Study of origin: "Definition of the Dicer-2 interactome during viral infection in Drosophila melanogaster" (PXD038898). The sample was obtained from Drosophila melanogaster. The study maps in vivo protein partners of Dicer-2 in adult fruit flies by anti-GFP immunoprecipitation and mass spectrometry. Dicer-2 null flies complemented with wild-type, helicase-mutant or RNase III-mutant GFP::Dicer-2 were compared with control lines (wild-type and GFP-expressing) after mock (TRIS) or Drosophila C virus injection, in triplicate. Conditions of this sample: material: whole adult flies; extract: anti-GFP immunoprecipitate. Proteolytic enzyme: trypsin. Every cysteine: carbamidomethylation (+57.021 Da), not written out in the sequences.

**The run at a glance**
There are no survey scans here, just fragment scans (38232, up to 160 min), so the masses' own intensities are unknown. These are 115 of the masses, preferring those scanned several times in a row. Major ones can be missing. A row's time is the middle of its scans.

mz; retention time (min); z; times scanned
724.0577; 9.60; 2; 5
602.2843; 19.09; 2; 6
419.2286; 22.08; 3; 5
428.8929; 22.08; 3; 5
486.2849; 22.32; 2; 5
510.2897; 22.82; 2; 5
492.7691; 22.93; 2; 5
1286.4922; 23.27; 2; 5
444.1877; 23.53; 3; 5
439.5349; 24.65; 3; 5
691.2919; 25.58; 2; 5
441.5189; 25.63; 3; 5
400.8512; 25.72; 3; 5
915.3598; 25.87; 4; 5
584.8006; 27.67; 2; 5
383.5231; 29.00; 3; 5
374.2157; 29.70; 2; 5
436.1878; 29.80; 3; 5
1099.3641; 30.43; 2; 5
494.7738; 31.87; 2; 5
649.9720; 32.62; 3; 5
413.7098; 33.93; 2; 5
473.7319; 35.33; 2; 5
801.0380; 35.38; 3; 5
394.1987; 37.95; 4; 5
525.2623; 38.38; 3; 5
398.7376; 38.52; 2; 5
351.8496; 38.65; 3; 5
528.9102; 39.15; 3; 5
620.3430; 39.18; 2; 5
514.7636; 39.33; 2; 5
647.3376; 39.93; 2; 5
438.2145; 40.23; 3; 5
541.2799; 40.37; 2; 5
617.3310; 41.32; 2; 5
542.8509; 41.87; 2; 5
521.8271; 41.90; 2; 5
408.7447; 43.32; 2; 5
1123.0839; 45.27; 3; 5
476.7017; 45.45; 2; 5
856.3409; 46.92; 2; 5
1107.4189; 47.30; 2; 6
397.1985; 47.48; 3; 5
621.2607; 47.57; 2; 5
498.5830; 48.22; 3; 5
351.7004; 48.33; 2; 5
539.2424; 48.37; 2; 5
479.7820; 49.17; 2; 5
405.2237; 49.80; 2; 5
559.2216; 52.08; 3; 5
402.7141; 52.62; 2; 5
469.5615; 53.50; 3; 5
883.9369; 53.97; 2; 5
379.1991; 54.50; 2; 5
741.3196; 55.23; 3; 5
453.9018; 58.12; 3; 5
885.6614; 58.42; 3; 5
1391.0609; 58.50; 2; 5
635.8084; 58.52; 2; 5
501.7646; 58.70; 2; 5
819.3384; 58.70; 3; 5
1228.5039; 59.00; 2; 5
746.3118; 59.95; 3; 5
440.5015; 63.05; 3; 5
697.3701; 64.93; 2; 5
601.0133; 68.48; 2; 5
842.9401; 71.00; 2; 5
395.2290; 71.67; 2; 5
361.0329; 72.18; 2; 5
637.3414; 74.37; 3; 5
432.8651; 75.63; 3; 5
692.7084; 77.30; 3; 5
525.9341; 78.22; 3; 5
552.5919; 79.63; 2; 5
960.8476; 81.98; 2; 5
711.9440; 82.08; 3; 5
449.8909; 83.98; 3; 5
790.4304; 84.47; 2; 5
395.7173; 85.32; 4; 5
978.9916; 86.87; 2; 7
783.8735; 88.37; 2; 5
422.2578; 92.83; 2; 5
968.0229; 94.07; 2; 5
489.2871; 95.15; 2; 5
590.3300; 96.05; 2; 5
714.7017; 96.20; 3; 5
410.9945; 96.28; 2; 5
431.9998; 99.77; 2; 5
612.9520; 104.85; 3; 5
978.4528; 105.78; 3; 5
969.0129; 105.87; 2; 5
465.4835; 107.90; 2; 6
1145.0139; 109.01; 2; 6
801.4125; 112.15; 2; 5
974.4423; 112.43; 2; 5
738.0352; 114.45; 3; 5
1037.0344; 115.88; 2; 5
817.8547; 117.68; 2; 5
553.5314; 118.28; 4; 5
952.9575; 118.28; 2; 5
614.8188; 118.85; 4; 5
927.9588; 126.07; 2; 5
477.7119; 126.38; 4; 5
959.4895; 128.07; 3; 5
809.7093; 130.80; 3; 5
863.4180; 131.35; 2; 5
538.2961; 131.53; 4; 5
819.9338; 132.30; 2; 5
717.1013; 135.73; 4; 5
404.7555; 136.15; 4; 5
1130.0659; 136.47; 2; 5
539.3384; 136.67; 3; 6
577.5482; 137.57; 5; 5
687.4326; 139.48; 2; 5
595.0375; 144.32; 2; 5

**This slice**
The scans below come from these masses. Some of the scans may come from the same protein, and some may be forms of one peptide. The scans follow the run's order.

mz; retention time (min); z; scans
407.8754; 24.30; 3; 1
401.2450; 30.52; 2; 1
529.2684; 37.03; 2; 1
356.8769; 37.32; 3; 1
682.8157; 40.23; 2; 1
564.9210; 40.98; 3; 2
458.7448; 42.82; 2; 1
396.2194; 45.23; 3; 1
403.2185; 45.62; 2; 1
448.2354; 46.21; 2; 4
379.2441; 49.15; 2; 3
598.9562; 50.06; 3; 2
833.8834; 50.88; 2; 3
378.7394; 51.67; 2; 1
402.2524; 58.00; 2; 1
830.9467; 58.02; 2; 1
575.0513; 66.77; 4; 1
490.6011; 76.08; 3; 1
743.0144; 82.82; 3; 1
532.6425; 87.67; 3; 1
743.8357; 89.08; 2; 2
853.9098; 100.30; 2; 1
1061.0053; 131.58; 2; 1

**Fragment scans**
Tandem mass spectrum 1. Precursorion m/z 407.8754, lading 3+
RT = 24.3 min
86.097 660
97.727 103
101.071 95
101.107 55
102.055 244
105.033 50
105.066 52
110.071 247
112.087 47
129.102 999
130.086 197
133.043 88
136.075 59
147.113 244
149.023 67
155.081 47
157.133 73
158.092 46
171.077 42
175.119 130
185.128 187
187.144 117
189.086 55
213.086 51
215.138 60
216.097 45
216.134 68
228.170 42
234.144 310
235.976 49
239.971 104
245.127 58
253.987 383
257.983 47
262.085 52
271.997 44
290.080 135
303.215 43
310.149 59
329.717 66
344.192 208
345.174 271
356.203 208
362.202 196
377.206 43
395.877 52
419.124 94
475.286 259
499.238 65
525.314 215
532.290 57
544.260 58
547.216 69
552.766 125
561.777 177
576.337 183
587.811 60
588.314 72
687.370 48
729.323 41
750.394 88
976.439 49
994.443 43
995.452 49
Best hit: VKCEETLQSK, almost certain
From: Apolipophorins (apolpp, Q9V496)
Ion assignments: 147.113 y1+ +K, 234.144 y2+ +S, 362.202 y3+ +Q, 475.286 y4+ +L, 576.337 y5+ +T, 994.443 y8+ +CEE, 561.777 y9++ +K, 228.170 b2+ +VK, 129.102 y1-H2O+, 130.086 y1-NH3+, 216.134 y2-H2O+, 344.192 y3-H2O+, 345.174 y3-NH3+, 687.370 y6-H2O+, 976.439 y8-H2O+, 552.766 y9-H2O++, 499.238 b4-H2O+, 729.323 b6-H2O+, 419.124 internal-CEE, 547.216 internal-KCEE, 86.097 immonium L/I, 101.071 immonium Q, 101.107 immonium K, 102.055 immonium E, 133.043 immonium C(cam), 995.452 y8+ isotope

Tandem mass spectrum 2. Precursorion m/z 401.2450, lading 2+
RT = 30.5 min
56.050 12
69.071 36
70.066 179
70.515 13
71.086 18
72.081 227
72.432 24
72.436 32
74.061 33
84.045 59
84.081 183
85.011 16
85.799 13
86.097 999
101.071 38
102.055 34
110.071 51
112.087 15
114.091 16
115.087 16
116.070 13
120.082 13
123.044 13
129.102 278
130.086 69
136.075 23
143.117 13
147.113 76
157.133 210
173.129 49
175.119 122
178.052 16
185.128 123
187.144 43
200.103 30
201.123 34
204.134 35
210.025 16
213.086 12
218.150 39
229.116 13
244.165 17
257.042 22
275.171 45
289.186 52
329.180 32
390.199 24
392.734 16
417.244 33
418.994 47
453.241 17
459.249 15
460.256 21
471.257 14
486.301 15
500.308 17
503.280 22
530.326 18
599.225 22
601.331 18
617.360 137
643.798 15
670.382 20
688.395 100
Best hit: IASIQAAK, almost certain
From: Hulk, isoform F (hlk, E1JGY6)
Ion assignments: 147.113 y1+ +K, 218.150 y2+ +A, 289.186 y3+ +A, 417.244 y4+ +Q, 530.326 y5+ +I, 617.360 y6+ +S, 688.395 y7+ +A, 185.128 b2+ +IA, 129.102 y1-H2O+, 130.086 y1-NH3+, 201.123 y2-NH3+, 670.382 y7-H2O+, 157.133 a2+, 244.165 a3+, 392.734 parent-NH3++, 200.103 internal-QA, 329.180 internal-SIQ, 84.045 immonium Q-NH3, 84.081 immonium K-NH3, 86.097 immonium L/I, 101.071 immonium Q

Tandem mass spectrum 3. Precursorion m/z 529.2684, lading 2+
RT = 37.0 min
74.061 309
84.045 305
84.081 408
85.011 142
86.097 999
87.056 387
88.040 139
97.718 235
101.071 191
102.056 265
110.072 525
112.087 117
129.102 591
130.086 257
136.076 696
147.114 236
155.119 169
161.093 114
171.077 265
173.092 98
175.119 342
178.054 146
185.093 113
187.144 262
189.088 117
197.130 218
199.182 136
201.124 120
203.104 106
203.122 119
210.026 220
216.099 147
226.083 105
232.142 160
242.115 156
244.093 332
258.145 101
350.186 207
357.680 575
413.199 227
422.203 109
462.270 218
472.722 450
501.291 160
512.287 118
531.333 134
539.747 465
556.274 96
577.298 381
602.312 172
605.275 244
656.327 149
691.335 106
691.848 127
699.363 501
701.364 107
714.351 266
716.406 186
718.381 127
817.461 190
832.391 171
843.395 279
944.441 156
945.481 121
Best hit: ITEHDLSSR, almost certain
From: Mitochondrial translation initiation factor 3, isoform C (mIF3, A0A384ZD34)
Ion assignments: 175.119 y1+ +R, 462.270 y4+ +LSS, 577.298 y5+ +D, 714.351 y6+ +H, 357.680 y6++, 843.395 y7+ +E, 422.203 y7++, 944.441 y8+ +T, 472.722 y8++, 413.199 y7-H2O++, 197.130 b2-H2O+, 691.335 b6-H2O+, 187.144 a2+, 74.061 immonium T, 84.045 immonium E-H2O, 86.097 immonium L/I, 88.040 immonium D, 102.056 immonium E, 110.072 immonium H, 112.087 immonium R-NH3

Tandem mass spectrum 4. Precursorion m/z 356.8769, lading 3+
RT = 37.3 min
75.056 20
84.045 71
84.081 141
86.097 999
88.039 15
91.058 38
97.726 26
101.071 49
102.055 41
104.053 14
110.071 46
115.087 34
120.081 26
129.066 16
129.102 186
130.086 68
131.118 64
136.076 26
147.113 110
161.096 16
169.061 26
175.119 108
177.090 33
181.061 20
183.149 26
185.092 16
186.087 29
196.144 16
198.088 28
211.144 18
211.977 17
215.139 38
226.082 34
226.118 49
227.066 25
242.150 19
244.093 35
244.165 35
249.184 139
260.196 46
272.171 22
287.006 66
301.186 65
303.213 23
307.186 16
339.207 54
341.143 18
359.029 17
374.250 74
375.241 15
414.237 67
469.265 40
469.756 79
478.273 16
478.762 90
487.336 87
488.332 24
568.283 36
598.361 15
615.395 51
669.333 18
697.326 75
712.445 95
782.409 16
Best hit: IQDPQLAKR, almost certain
From: Hulk, isoform F (hlk, E1JGY6)
Ion assignments: 175.119 y1+ +R, 303.213 y2+ +K, 374.250 y3+ +A, 487.336 y4+ +L, 615.395 y5+ +Q, 712.445 y6+ +P, 414.237 y7++ +D, 478.273 y8++ +Q, 242.150 b2+ +IQ, 598.361 y5-NH3+, 469.265 y8-H2O++, 469.756 y8-NH3++, 226.118 internal-PQ, 244.093 internal-QD, 341.143 internal-QDP, 84.045 immonium Q-NH3, 84.081 immonium K-NH3, 86.097 immonium L/I, 88.039 immonium D, 101.071 immonium Q

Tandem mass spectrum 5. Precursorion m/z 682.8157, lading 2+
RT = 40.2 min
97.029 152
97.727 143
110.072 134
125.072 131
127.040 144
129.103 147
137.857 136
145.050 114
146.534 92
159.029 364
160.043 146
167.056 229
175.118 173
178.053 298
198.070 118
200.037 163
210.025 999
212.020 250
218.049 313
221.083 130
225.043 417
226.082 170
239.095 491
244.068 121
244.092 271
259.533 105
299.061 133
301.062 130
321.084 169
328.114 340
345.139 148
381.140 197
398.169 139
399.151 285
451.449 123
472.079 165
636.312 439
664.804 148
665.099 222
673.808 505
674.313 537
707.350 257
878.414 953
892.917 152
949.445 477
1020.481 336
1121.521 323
Best hit: QDTAAGNASSGMVR, almost certain
From: CG4973 protein (CG4973, A0ANM9)
Ion assignments: 175.118 y1+ +R, 636.312 y6+, 707.350 y7+ +A, 878.414 y9+ +GN, 949.445 y10+ +A, 1020.481 y11+ +A, 1121.521 y12+ +T, 244.092 b2+ +QD, 345.139 b3+ +T, 226.082 b2-H2O+, 328.114 b3-NH3+, 398.169 b4-H2O+, 399.151 b4-NH3+, 673.808 parent-H2O++, 674.313 parent-H2O++ isotope

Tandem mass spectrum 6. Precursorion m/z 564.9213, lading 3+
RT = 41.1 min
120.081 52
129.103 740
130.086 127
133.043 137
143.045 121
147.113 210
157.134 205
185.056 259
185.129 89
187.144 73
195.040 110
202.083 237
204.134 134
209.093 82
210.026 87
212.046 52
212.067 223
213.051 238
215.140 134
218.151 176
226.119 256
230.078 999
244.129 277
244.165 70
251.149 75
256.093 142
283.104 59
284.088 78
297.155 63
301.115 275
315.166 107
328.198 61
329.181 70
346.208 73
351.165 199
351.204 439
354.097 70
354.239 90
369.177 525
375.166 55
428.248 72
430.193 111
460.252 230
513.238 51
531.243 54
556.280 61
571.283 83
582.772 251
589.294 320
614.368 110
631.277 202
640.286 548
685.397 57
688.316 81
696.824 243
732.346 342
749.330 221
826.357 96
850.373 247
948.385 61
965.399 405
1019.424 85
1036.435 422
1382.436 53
Best hit: DNAIDKADTCENQAK, almost certain
From: Tropomyosin-2 (Tm2, P09491)
Ion assignments: 147.113 y1+ +K, 218.151 y2+ +A, 346.208 y3+ +Q, 460.252 y4+ +N, 589.294 y5+ +E, 749.330 y6+ +C, 375.166 y6++, 850.373 y7+ +T, 965.399 y8+ +D, 1036.435 y9+ +A, 582.772 y10++ +K, 640.286 y11++ +D, 696.824 y12++ +I, 732.346 y13++ +A, 230.078 b2+ +DN, 301.115 b3+ +A, 129.103 y1-H2O+, 130.086 y1-NH3+, 328.198 y3-H2O+, 329.181 y3-NH3+, 571.283 y5-H2O+, 948.385 y8-NH3+, 1019.424 y9-NH3+, 631.277 y11-H2O++, 688.316 y12-NH3++, 212.067 b2-H2O+, 213.051 b2-NH3+, 283.104 b3-H2O+, 284.088 b3-NH3+, 826.357 b8-NH3+, 202.083 a2+, 157.134 internal-AI-CO, 185.129 internal-AI, 244.129 internal-DK, 315.166 internal-DKA, 428.248 internal-AIDK, 430.193 internal-DKAD, 133.043 immonium C(cam)

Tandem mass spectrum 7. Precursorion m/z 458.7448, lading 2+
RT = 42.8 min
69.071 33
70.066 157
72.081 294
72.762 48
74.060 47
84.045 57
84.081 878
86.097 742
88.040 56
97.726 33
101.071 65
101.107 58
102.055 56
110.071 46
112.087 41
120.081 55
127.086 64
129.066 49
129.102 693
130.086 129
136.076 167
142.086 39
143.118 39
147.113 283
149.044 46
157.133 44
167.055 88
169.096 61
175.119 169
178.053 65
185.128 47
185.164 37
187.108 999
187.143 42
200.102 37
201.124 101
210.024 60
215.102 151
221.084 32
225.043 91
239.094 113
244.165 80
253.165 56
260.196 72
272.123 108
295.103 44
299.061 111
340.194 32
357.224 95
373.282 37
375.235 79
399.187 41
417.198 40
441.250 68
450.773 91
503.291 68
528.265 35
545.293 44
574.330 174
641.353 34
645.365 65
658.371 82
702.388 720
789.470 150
Best hit: DVGAAQSLR, almost certain
From: Cerebral cavernous malformation 3 (Ccm3, Q9VF70)
Ion assignments: 175.119 y1+ +R, 375.235 y3+ +SL, 503.291 y4+ +Q, 574.330 y5+ +A, 645.365 y6+ +A, 702.388 y7+ +G, 215.102 b2+ +DV, 272.123 b3+ +G, 357.224 y3-H2O+, 88.040 a1+, 187.108 a2+, 129.066 internal-GA, 200.102 internal-AQ, 201.124 internal-SL, 72.081 immonium V, 84.045 immonium Q-NH3, 86.097 immonium L/I, 101.071 immonium Q, 112.087 immonium R-NH3
Probable co-eluting peptide: KSDTIIIK [z=2] - 147.113 y1+, 260.196 y2+, 373.282 y3+, 545.293 b5+, 658.371 b6+, 789.470 y7+

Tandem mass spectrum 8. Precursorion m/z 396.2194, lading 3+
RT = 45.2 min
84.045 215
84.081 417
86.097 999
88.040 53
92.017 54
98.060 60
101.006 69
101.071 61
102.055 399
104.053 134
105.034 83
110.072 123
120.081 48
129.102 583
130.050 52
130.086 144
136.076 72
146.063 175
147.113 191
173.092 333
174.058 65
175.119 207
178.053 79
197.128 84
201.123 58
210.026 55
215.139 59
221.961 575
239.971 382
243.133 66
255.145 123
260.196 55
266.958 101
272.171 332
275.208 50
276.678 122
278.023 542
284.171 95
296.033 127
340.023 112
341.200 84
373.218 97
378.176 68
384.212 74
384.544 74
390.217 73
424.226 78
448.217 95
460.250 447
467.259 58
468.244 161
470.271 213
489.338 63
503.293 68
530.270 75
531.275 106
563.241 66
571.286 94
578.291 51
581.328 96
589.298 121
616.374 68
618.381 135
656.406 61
Best hit: QIKDLESTPR, almost certain
From: Partner of Y14 and mago (Pym, P82804)
Ion assignments: 175.119 y1+ +R, 272.171 y2+ +P, 373.218 y3+ +T, 460.250 y4+ +S, 589.298 y5+ +E, 255.145 y2-NH3+, 571.286 y5-H2O+, 467.259 b4-H2O+, 468.244 b4-NH3+, 581.328 b5-NH3+, 101.071 a1+, 390.217 parent-H2O+++, 84.045 immonium E-H2O, 84.081 immonium K-NH3, 86.097 immonium L/I, 88.040 immonium D, 102.055 immonium E

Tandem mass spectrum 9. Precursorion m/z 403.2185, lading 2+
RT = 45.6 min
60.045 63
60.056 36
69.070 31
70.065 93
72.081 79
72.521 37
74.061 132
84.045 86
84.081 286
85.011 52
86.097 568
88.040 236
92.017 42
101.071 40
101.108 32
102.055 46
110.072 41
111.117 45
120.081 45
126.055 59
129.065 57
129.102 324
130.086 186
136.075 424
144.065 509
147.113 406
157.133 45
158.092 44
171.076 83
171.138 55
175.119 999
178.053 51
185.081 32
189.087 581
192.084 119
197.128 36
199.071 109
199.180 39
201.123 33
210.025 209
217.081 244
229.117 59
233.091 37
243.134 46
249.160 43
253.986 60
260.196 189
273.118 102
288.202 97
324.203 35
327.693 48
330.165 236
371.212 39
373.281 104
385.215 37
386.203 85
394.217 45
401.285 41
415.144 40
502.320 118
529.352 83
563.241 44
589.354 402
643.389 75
Best hit: DTSELIK, almost certain
From: Apolipophorins (apolpp, Q9V496)
Ion assignments: 147.113 y1+ +K, 260.196 y2+ +I, 373.281 y3+ +L, 502.320 y4+ +E, 589.354 y5+ +S, 217.081 b2+ +DT, 129.102 y1-H2O+, 130.086 y1-NH3+, 199.071 b2-H2O+, 415.144 b4-H2O+, 88.040 a1+, 189.087 a2+, 330.165 internal-SEL, 60.045 immonium S, 74.061 immonium T, 84.045 immonium E-H2O, 84.081 immonium K-NH3, 86.097 immonium L/I, 101.108 immonium K, 102.055 immonium E

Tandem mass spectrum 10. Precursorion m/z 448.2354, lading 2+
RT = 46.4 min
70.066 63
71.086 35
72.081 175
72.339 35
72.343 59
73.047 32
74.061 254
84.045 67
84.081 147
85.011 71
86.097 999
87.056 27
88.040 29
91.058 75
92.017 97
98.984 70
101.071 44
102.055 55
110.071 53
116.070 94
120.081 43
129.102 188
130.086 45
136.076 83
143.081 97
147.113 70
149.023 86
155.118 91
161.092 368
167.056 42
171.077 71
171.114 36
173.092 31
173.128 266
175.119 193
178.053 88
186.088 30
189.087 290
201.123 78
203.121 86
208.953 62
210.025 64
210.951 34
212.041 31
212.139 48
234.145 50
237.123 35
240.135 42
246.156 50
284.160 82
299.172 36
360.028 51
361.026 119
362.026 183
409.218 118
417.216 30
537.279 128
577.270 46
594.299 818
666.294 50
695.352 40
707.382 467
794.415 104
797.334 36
Best hit: TSLGQYAR, almost certain
From: Apolipophorins (apolpp, Q9V496)
Ion assignments: 175.119 y1+ +R, 246.156 y2+ +A, 409.218 y3+ +Y, 537.279 y4+ +Q, 594.299 y5+ +G, 707.382 y6+ +L, 794.415 y7+ +S, 189.087 b2+ +TS, 577.270 y5-NH3+, 171.077 b2-H2O+, 284.160 b3-H2O+, 74.061 a1+, 161.092 a2+, 171.114 internal-LG, 173.128 internal-SL-CO, 186.088 internal-GQ, 201.123 internal-SL, 299.172 internal-LGQ, 84.045 immonium Q-NH3, 86.097 immonium L/I, 101.071 immonium Q, 136.076 immonium Y

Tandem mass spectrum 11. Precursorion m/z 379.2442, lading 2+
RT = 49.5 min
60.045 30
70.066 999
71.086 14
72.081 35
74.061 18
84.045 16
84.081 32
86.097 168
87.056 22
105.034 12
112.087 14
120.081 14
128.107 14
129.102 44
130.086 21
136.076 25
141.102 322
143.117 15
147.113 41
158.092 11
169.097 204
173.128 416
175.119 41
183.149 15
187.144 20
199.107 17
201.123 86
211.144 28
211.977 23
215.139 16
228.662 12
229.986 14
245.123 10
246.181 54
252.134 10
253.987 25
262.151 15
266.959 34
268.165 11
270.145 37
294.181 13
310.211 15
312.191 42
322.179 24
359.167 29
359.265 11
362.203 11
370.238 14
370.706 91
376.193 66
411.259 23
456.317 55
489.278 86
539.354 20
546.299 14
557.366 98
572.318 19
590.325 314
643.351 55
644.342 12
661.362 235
Best hit: SITPIVK, almost certain
From: Eukaryotic initiation factor 4A-III (CG7483, Q9VHS8)
Ion assignments: 147.113 y1+ +K, 246.181 y2+ +V, 359.265 y3+ +I, 456.317 y4+ +P, 228.662 y4++, 557.366 y5+ +T, 201.123 b2+ +SI, 129.102 y1-H2O+, 130.086 y1-NH3+, 539.354 y5-H2O+, 60.045 a1+, 173.128 a2+, 370.238 parent-H2O++, 183.149 internal-PI-CO, 187.144 internal-IT-CO, 199.107 internal-TP, 211.144 internal-PI, 215.139 internal-IT, 294.181 internal-ITP-H2O, 310.211 internal-PIV, 312.191 internal-ITP, 411.259 internal-TPIV, 70.066 immonium P, 72.081 immonium V, 74.061 immonium T, 84.081 immonium K-NH3, 86.097 immonium L/I

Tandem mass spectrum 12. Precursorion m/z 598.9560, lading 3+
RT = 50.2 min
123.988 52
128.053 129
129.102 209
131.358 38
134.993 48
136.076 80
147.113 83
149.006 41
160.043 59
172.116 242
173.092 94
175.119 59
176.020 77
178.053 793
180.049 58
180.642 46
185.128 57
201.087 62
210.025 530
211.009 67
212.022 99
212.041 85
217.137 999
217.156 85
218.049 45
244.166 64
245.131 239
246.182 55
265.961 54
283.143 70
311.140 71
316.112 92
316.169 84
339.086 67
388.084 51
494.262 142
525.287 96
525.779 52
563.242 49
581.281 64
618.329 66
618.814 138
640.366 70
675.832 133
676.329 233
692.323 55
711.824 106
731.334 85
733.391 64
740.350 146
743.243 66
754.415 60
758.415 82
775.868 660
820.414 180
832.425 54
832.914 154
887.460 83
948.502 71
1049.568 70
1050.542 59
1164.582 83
Best hit: MLAEDADTKSDEVSRK, almost certain
From: Tropomyosin-2 (Tm2, P09491)
Ion assignments: 147.113 y1+ +K, 733.391 y6+, 820.414 y7+ +S, 948.502 y8+ +K, 1049.568 y9+ +T, 525.287 y9++, 1164.582 y10+ +D, 675.832 y12++ +DA, 740.350 y13++ +E, 775.868 y14++ +A, 832.425 y15++ +L, 245.131 b2+ +ML, 316.169 b3+ +A, 129.102 y1-H2O+, 731.334 y13-H2O++, 217.137 a2+, 316.112 internal-AED

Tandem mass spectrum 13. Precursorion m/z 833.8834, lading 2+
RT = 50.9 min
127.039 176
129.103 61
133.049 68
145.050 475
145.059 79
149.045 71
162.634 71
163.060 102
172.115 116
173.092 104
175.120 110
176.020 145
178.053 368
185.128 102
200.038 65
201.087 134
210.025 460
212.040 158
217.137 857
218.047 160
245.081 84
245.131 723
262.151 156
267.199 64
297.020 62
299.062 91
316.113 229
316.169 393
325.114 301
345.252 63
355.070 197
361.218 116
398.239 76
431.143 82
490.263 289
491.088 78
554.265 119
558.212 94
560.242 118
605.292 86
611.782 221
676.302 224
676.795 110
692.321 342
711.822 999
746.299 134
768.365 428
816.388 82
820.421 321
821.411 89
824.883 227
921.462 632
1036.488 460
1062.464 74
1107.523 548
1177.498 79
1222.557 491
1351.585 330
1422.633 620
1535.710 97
Against scan 12, the neutral mass is about 128.09 Da lighter. Recurring here: that scan's b2+ and b3+. Shifted by that mass: that scan's y6+ to 605.292 (y5+ here), y7+ to 692.321 (y6+ here), y8+ to 820.421 (y7+ here), y9+ to 921.462 (y8+ here), y10+ to 1036.488 (y9+ here).
Best hit: MLAEDADTKSDEVSR, almost certain
From: Tropomyosin-2 (Tm2, P09491)
Ion assignments: 175.120 y1+ +R, 262.151 y2+ +S, 361.218 y3+ +V, 490.263 y4+ +E, 605.292 y5+ +D, 692.321 y6+ +S, 820.421 y7+ +K, 921.462 y8+ +T, 1036.488 y9+ +D, 1107.523 y10+ +A, 554.265 y10++, 1222.557 y11+ +D, 611.782 y11++, 1351.585 y12+ +E, 676.302 y12++, 1422.633 y13+ +A, 711.822 y13++, 1535.710 y14+ +L, 768.365 y14++, 245.131 b2+ +ML, 316.169 b3+ +A, 560.242 b5+ +ED, 746.299 b7+ +AD, 1062.464 b10+ +TKS, 1177.498 b11+ +D, 217.137 a2+, 824.883 parent-H2O++, 173.092 internal-AE-CO, 185.128 internal-LA, 201.087 internal-AE, 316.113 internal-AED, 431.143 internal-EDAD

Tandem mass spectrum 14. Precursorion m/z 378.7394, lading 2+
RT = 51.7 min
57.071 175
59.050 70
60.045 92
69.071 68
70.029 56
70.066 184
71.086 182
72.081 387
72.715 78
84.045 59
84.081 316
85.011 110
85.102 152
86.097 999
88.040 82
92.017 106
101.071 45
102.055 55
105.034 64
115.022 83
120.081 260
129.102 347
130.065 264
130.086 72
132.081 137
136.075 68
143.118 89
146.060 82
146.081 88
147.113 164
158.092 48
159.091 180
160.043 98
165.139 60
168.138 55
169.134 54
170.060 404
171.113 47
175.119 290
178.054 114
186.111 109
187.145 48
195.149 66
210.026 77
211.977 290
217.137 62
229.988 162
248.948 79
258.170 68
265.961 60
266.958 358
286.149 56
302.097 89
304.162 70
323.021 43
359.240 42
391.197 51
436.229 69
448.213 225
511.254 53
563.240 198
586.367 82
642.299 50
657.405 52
Best hit: VANILAR, more likely than not; GLNIALR, less likely; GIVQLAR, less likely
Another sequence also explains some of the peaks.
From: Ejaculatory bulb-specific protein 1 (Ebp, Q9U6L5), if the peptide is right
Ion assignments under the best match: 175.119 y1+ +R, 359.240 y3+ +LA, 586.367 y5+ +NI, 657.405 y6+ +A, 171.113 b2+ +VA, 158.092 y1-NH3+, 143.118 a2+, 72.081 immonium V, 86.097 immonium L/I

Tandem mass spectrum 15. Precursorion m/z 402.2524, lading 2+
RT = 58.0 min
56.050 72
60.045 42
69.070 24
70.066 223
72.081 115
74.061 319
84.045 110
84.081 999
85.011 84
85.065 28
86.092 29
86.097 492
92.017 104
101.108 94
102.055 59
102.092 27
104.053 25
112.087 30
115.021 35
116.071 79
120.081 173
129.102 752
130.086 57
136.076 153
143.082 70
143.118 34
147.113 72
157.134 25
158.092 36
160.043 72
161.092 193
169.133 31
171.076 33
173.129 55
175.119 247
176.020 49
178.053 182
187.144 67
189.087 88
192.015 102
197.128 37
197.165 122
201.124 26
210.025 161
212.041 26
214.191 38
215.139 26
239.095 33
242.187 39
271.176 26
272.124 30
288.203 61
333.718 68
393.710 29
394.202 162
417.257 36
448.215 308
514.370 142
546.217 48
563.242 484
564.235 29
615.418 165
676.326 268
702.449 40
Best hit: TSTLILR, highly likely; TSTILIR, less likely
The I/L forms fit the peaks equally well.
From: T-complex protein 1 subunit eta (CCT7, Q9VHL2)
Ion assignments under the best match: 175.119 y1+ +R, 288.203 y2+ +L, 514.370 y4+ +LI, 615.418 y5+ +T, 702.449 y6+ +S, 189.087 b2+ +TS, 158.092 y1-NH3+, 271.176 y2-NH3+, 171.076 b2-H2O+, 272.124 b3-H2O+, 74.061 a1+, 161.092 a2+, 60.045 immonium S, 86.097 immonium L/I, 112.087 immonium R-NH3

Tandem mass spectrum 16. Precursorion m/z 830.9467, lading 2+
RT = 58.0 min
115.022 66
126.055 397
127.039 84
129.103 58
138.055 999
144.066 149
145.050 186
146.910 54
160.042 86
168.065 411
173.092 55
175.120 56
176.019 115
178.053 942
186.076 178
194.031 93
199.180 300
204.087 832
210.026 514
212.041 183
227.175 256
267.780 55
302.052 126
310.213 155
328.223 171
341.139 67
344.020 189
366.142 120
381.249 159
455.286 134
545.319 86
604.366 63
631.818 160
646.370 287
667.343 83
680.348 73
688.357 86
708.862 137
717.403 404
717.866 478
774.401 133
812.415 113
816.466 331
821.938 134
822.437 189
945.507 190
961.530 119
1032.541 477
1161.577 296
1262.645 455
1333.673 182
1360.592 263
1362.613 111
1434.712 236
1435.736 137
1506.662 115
Best hit: LLTATESEVATQNRK, almost certain
From: Tropomyosin-2 (Tm2, P09491)
Ion assignments: 545.319 y4+, 646.370 y5+ +T, 717.403 y6+ +A, 816.466 y7+ +V, 945.507 y8+ +E, 1032.541 y9+ +S, 1161.577 y10+ +E, 1262.645 y11+ +T, 631.818 y11++, 1333.673 y12+ +A, 667.343 y12++, 1434.712 y13+ +T, 717.866 y13++, 774.401 y14++ +L, 227.175 b2+ +LL, 328.223 b3+ +T, 129.103 y1-H2O+, 708.862 y13-H2O++, 310.213 b3-H2O+, 381.249 b4-H2O+, 199.180 a2+, 821.938 parent-H2O++, 822.437 parent-NH3++, 173.092 internal-TA

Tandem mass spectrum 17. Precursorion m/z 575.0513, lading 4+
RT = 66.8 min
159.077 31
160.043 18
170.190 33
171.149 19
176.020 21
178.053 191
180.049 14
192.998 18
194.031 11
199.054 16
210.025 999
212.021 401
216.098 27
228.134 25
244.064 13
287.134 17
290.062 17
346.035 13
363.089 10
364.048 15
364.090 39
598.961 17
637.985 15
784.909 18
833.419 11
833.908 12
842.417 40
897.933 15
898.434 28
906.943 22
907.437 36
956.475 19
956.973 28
Best hit: no peptide assigned

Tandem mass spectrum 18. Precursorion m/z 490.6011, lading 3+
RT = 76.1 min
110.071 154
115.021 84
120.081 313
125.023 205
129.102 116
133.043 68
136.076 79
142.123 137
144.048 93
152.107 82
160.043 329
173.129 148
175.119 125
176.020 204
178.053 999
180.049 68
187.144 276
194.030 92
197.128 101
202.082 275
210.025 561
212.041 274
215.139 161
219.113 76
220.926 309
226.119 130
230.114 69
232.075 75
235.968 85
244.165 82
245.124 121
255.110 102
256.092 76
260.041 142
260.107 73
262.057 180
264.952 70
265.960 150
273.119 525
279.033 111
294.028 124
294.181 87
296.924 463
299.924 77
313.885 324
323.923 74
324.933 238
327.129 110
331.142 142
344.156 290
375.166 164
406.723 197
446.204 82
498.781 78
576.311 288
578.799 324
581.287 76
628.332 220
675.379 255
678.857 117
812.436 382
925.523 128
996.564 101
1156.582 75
Best hit: LTVCALHVTQTAR, almost certain
From: Large ribosomal subunit protein eL18 (RpL18, Q9VS34)
Ion assignments: 175.119 y1+ +R, 576.311 y5+, 675.379 y6+ +V, 812.436 y7+ +H, 406.723 y7++, 925.523 y8+ +L, 996.564 y9+ +A, 498.781 y9++, 1156.582 y10+ +C, 578.799 y10++, 628.332 y11++ +V, 678.857 y12++ +T, 215.139 b2+ +LT, 197.128 b2-H2O+, 187.144 a2+, 331.142 internal-VCA, 110.071 immonium H, 133.043 immonium C(cam)

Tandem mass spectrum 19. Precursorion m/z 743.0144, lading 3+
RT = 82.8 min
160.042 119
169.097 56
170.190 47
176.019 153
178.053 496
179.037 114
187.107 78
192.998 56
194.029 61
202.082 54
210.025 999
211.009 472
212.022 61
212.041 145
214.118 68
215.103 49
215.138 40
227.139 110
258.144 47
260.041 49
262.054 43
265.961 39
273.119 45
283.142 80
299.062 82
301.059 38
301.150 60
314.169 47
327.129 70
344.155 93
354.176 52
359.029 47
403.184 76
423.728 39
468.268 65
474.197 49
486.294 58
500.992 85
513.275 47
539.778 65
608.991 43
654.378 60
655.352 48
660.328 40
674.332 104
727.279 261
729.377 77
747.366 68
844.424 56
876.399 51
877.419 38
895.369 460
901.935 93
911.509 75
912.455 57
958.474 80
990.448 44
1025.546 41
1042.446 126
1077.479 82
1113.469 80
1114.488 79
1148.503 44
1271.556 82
Best hit: YFNDKSPGAVASNESEELNR, highly likely
From: Mediator of RNA polymerase II transcription subunit 23 (MED23, Q9W1X7)
Ion assignments: 660.328 y5+, 747.366 y6+ +S, 876.399 y7+ +E, 990.448 y8+ +N, 1077.479 y9+ +S, 1148.503 y10+ +A, 844.424 y16++, 901.935 y17++ +D, 513.275 y4-H2O+, 283.142 a2+

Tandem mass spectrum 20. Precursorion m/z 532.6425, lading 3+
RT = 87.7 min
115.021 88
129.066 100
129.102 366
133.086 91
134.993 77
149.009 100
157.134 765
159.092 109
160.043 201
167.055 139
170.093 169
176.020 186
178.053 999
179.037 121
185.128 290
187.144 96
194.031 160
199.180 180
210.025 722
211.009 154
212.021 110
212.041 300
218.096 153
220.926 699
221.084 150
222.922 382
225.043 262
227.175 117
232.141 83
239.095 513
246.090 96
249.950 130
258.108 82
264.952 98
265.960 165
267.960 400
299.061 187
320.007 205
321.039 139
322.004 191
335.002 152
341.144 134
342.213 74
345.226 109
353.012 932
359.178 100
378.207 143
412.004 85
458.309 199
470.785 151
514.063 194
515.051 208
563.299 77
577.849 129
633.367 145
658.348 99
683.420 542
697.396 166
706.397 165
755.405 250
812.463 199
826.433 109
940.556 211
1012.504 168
Best hit: AIEQTIKEPQLIGR, almost certain
From: Mitochondrial translation initiation factor 3, isoform C (mIF3, A0A384ZD34)
Ion assignments: 232.141 y2+ +GR, 345.226 y3+ +I, 458.309 y4+ +L, 683.420 y6+ +PQ, 342.213 y6++, 812.463 y7+ +E, 940.556 y8+ +K, 470.785 y8++, 577.849 y10++ +TI, 706.397 y12++ +EQ, 185.128 b2+ +AI, 633.367 y11-NH3++, 697.396 y12-H2O++, 157.134 a2+

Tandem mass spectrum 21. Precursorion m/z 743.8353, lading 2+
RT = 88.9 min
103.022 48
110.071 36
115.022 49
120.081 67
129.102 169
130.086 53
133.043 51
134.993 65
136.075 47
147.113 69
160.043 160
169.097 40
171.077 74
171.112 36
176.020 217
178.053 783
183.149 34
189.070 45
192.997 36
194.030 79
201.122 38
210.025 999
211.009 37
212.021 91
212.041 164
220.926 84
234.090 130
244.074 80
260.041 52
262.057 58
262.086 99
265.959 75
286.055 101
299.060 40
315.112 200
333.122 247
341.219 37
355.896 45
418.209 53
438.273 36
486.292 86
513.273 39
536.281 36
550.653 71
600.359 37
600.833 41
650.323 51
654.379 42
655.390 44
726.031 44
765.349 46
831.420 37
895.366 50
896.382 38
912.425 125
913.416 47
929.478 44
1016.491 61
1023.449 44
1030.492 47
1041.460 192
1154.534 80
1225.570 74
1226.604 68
Best hit: CTAIEFDNNQFK, almost certain
From: Apolipophorins (apolpp, Q9V496)
Ion assignments: 147.113 y1+ +K, 536.281 y4+ +NQF, 650.323 y5+ +N, 765.349 y6+ +D, 912.425 y7+ +F, 1041.460 y8+ +E, 1154.534 y9+ +I, 1225.570 y10+ +A, 262.086 b2+ +CT, 333.122 b3+ +A, 129.102 y1-H2O+, 130.086 y1-NH3+, 1023.449 y8-H2O+, 244.074 b2-H2O+, 315.112 b3-H2O+, 133.043 a1+, 234.090 a2+, 120.081 immonium F

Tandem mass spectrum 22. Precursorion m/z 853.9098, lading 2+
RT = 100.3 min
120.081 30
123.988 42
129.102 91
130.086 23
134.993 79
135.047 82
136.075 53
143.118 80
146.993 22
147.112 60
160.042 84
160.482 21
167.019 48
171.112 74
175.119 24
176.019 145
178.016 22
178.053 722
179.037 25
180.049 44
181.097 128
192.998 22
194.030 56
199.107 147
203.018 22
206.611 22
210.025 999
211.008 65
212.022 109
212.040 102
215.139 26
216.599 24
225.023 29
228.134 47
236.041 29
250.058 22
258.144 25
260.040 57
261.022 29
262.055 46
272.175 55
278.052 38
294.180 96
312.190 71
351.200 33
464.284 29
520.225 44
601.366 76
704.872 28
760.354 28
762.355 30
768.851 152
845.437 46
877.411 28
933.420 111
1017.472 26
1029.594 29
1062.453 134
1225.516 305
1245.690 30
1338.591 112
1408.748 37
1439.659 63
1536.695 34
Best hit: GIPTIYEGNLEDEEK, almost certain
From: Hulk, isoform F (hlk, E1JGY6)
Ion assignments: 147.112 y1+ +K, 520.225 y4+ +DEE, 762.355 y6+ +LE, 933.420 y8+ +GN, 1062.453 y9+ +E, 1225.516 y10+ +Y, 1338.591 y11+ +I, 1439.659 y12+ +T, 1536.695 y13+ +P, 768.851 y13++, 171.112 b2+ +GI, 129.102 y1-H2O+, 130.086 y1-NH3+, 258.144 y2-H2O+, 760.354 y13-NH3++, 351.200 b4-H2O+, 464.284 b5-H2O+, 143.118 a2+, 294.180 internal-IPT-H2O, 312.190 internal-IPT, 136.075 immonium Y

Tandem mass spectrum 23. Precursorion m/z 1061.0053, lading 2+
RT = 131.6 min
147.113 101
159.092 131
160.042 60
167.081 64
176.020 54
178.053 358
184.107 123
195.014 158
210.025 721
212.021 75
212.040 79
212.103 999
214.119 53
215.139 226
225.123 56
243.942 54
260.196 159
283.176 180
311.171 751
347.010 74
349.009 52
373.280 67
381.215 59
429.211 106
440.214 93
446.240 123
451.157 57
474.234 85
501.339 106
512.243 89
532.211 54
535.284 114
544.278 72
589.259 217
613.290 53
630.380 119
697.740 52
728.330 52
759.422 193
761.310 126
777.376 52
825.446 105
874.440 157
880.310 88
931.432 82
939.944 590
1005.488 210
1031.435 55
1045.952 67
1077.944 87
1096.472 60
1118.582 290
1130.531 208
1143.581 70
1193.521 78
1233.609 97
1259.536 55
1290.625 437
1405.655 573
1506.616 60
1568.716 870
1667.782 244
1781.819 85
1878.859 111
Best hit: EIPNVYDGDLMDEEQILK, almost certain
From: Hulk, isoform F (hlk, E1JGY6)
Ion assignments: 147.113 y1+ +K, 260.196 y2+ +L, 373.280 y3+ +I, 501.339 y4+ +Q, 630.380 y5+ +E, 759.422 y6+ +E, 874.440 y7+ +D, 1005.488 y8+ +M, 1118.582 y9+ +L, 1233.609 y10+ +D, 1290.625 y11+ +G, 1405.655 y12+ +D, 1568.716 y13+ +Y, 1667.782 y14+ +V, 1781.819 y15+ +N, 1878.859 y16+ +P, 939.944 y16++, 931.432 y16-NH3++, 225.123 b2-H2O+, 535.284 b5-H2O+, 215.139 a2+, 184.107 internal-PN-CO, 212.103 internal-PN, 214.119 internal-NV, 311.171 internal-PNV, 474.234 internal-PNVY, 589.259 internal-PNVYD

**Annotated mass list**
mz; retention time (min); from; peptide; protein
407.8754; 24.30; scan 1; VKCEETLQSK; apolpp
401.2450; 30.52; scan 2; IASIQAAK; hlk
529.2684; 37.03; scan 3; ITEHDLSSR; mIF3
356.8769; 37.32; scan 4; IQDPQLAKR; hlk
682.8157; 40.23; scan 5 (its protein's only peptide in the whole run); QDTAAGNASSGMVR; CG4973 protein (A0ANM9) (rests on one peptide)
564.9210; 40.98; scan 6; DNAIDKADTCENQAK; Tm2
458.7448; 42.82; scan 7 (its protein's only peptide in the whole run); DVGAAQSLR; Ccm3 (rests on one peptide)
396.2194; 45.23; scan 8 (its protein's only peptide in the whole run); QIKDLESTPR; Pym (rests on one peptide)
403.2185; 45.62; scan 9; DTSELIK; apolpp
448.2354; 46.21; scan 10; TSLGQYAR; apolpp
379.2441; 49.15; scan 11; SITPIVK; CG7483
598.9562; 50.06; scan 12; MLAEDADTKSDEVSRK; Tm2
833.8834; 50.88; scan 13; MLAEDADTKSDEVSR; Tm2
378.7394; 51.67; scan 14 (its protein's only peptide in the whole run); VANILAR (uncertain); Ebp, if the peptide is right (rests on one peptide)
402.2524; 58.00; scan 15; TSTLILR; CCT7
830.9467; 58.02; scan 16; LLTATESEVATQNRK; Tm2
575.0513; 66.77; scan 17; unknown; -
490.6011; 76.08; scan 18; LTVCALHVTQTAR; RpL18
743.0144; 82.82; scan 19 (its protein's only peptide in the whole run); YFNDKSPGAVASNESEELNR; MED23 (rests on one peptide)
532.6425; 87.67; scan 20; AIEQTIKEPQLIGR; mIF3
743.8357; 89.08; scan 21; CTAIEFDNNQFK; apolpp
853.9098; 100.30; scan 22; GIPTIYEGNLEDEEK; hlk
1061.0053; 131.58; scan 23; EIPNVYDGDLMDEEQILK; hlk

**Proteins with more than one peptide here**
- Scans 1, 9, 10 and 21: 4 peptides of Apolipophorins (apolpp, Q9V496). These scans cover residues 509-518, 1394-1400, 1731-1738 and 2949-2960 of its 3351 residues.
- Scans 2, 4, 22 and 23: 4 peptides of Hulk, isoform F (hlk, E1JGY6). These scans cover residues 355-372, 460-474, 1479-1487 and 1587-1594 of its 1786 residues.
- Scans 3 and 20: 2 peptides of Mitochondrial translation initiation factor 3, isoform C (mIF3, A0A384ZD34). These scans cover residues 140-148 and 184-197 of its 341 residues.
- Scans 6, 12, 13 and 16: 4 peptides of Tropomyosin-2 (Tm2, P09491). These scans cover residues 16-30, 77-91 and 153-168 of its 284 residues.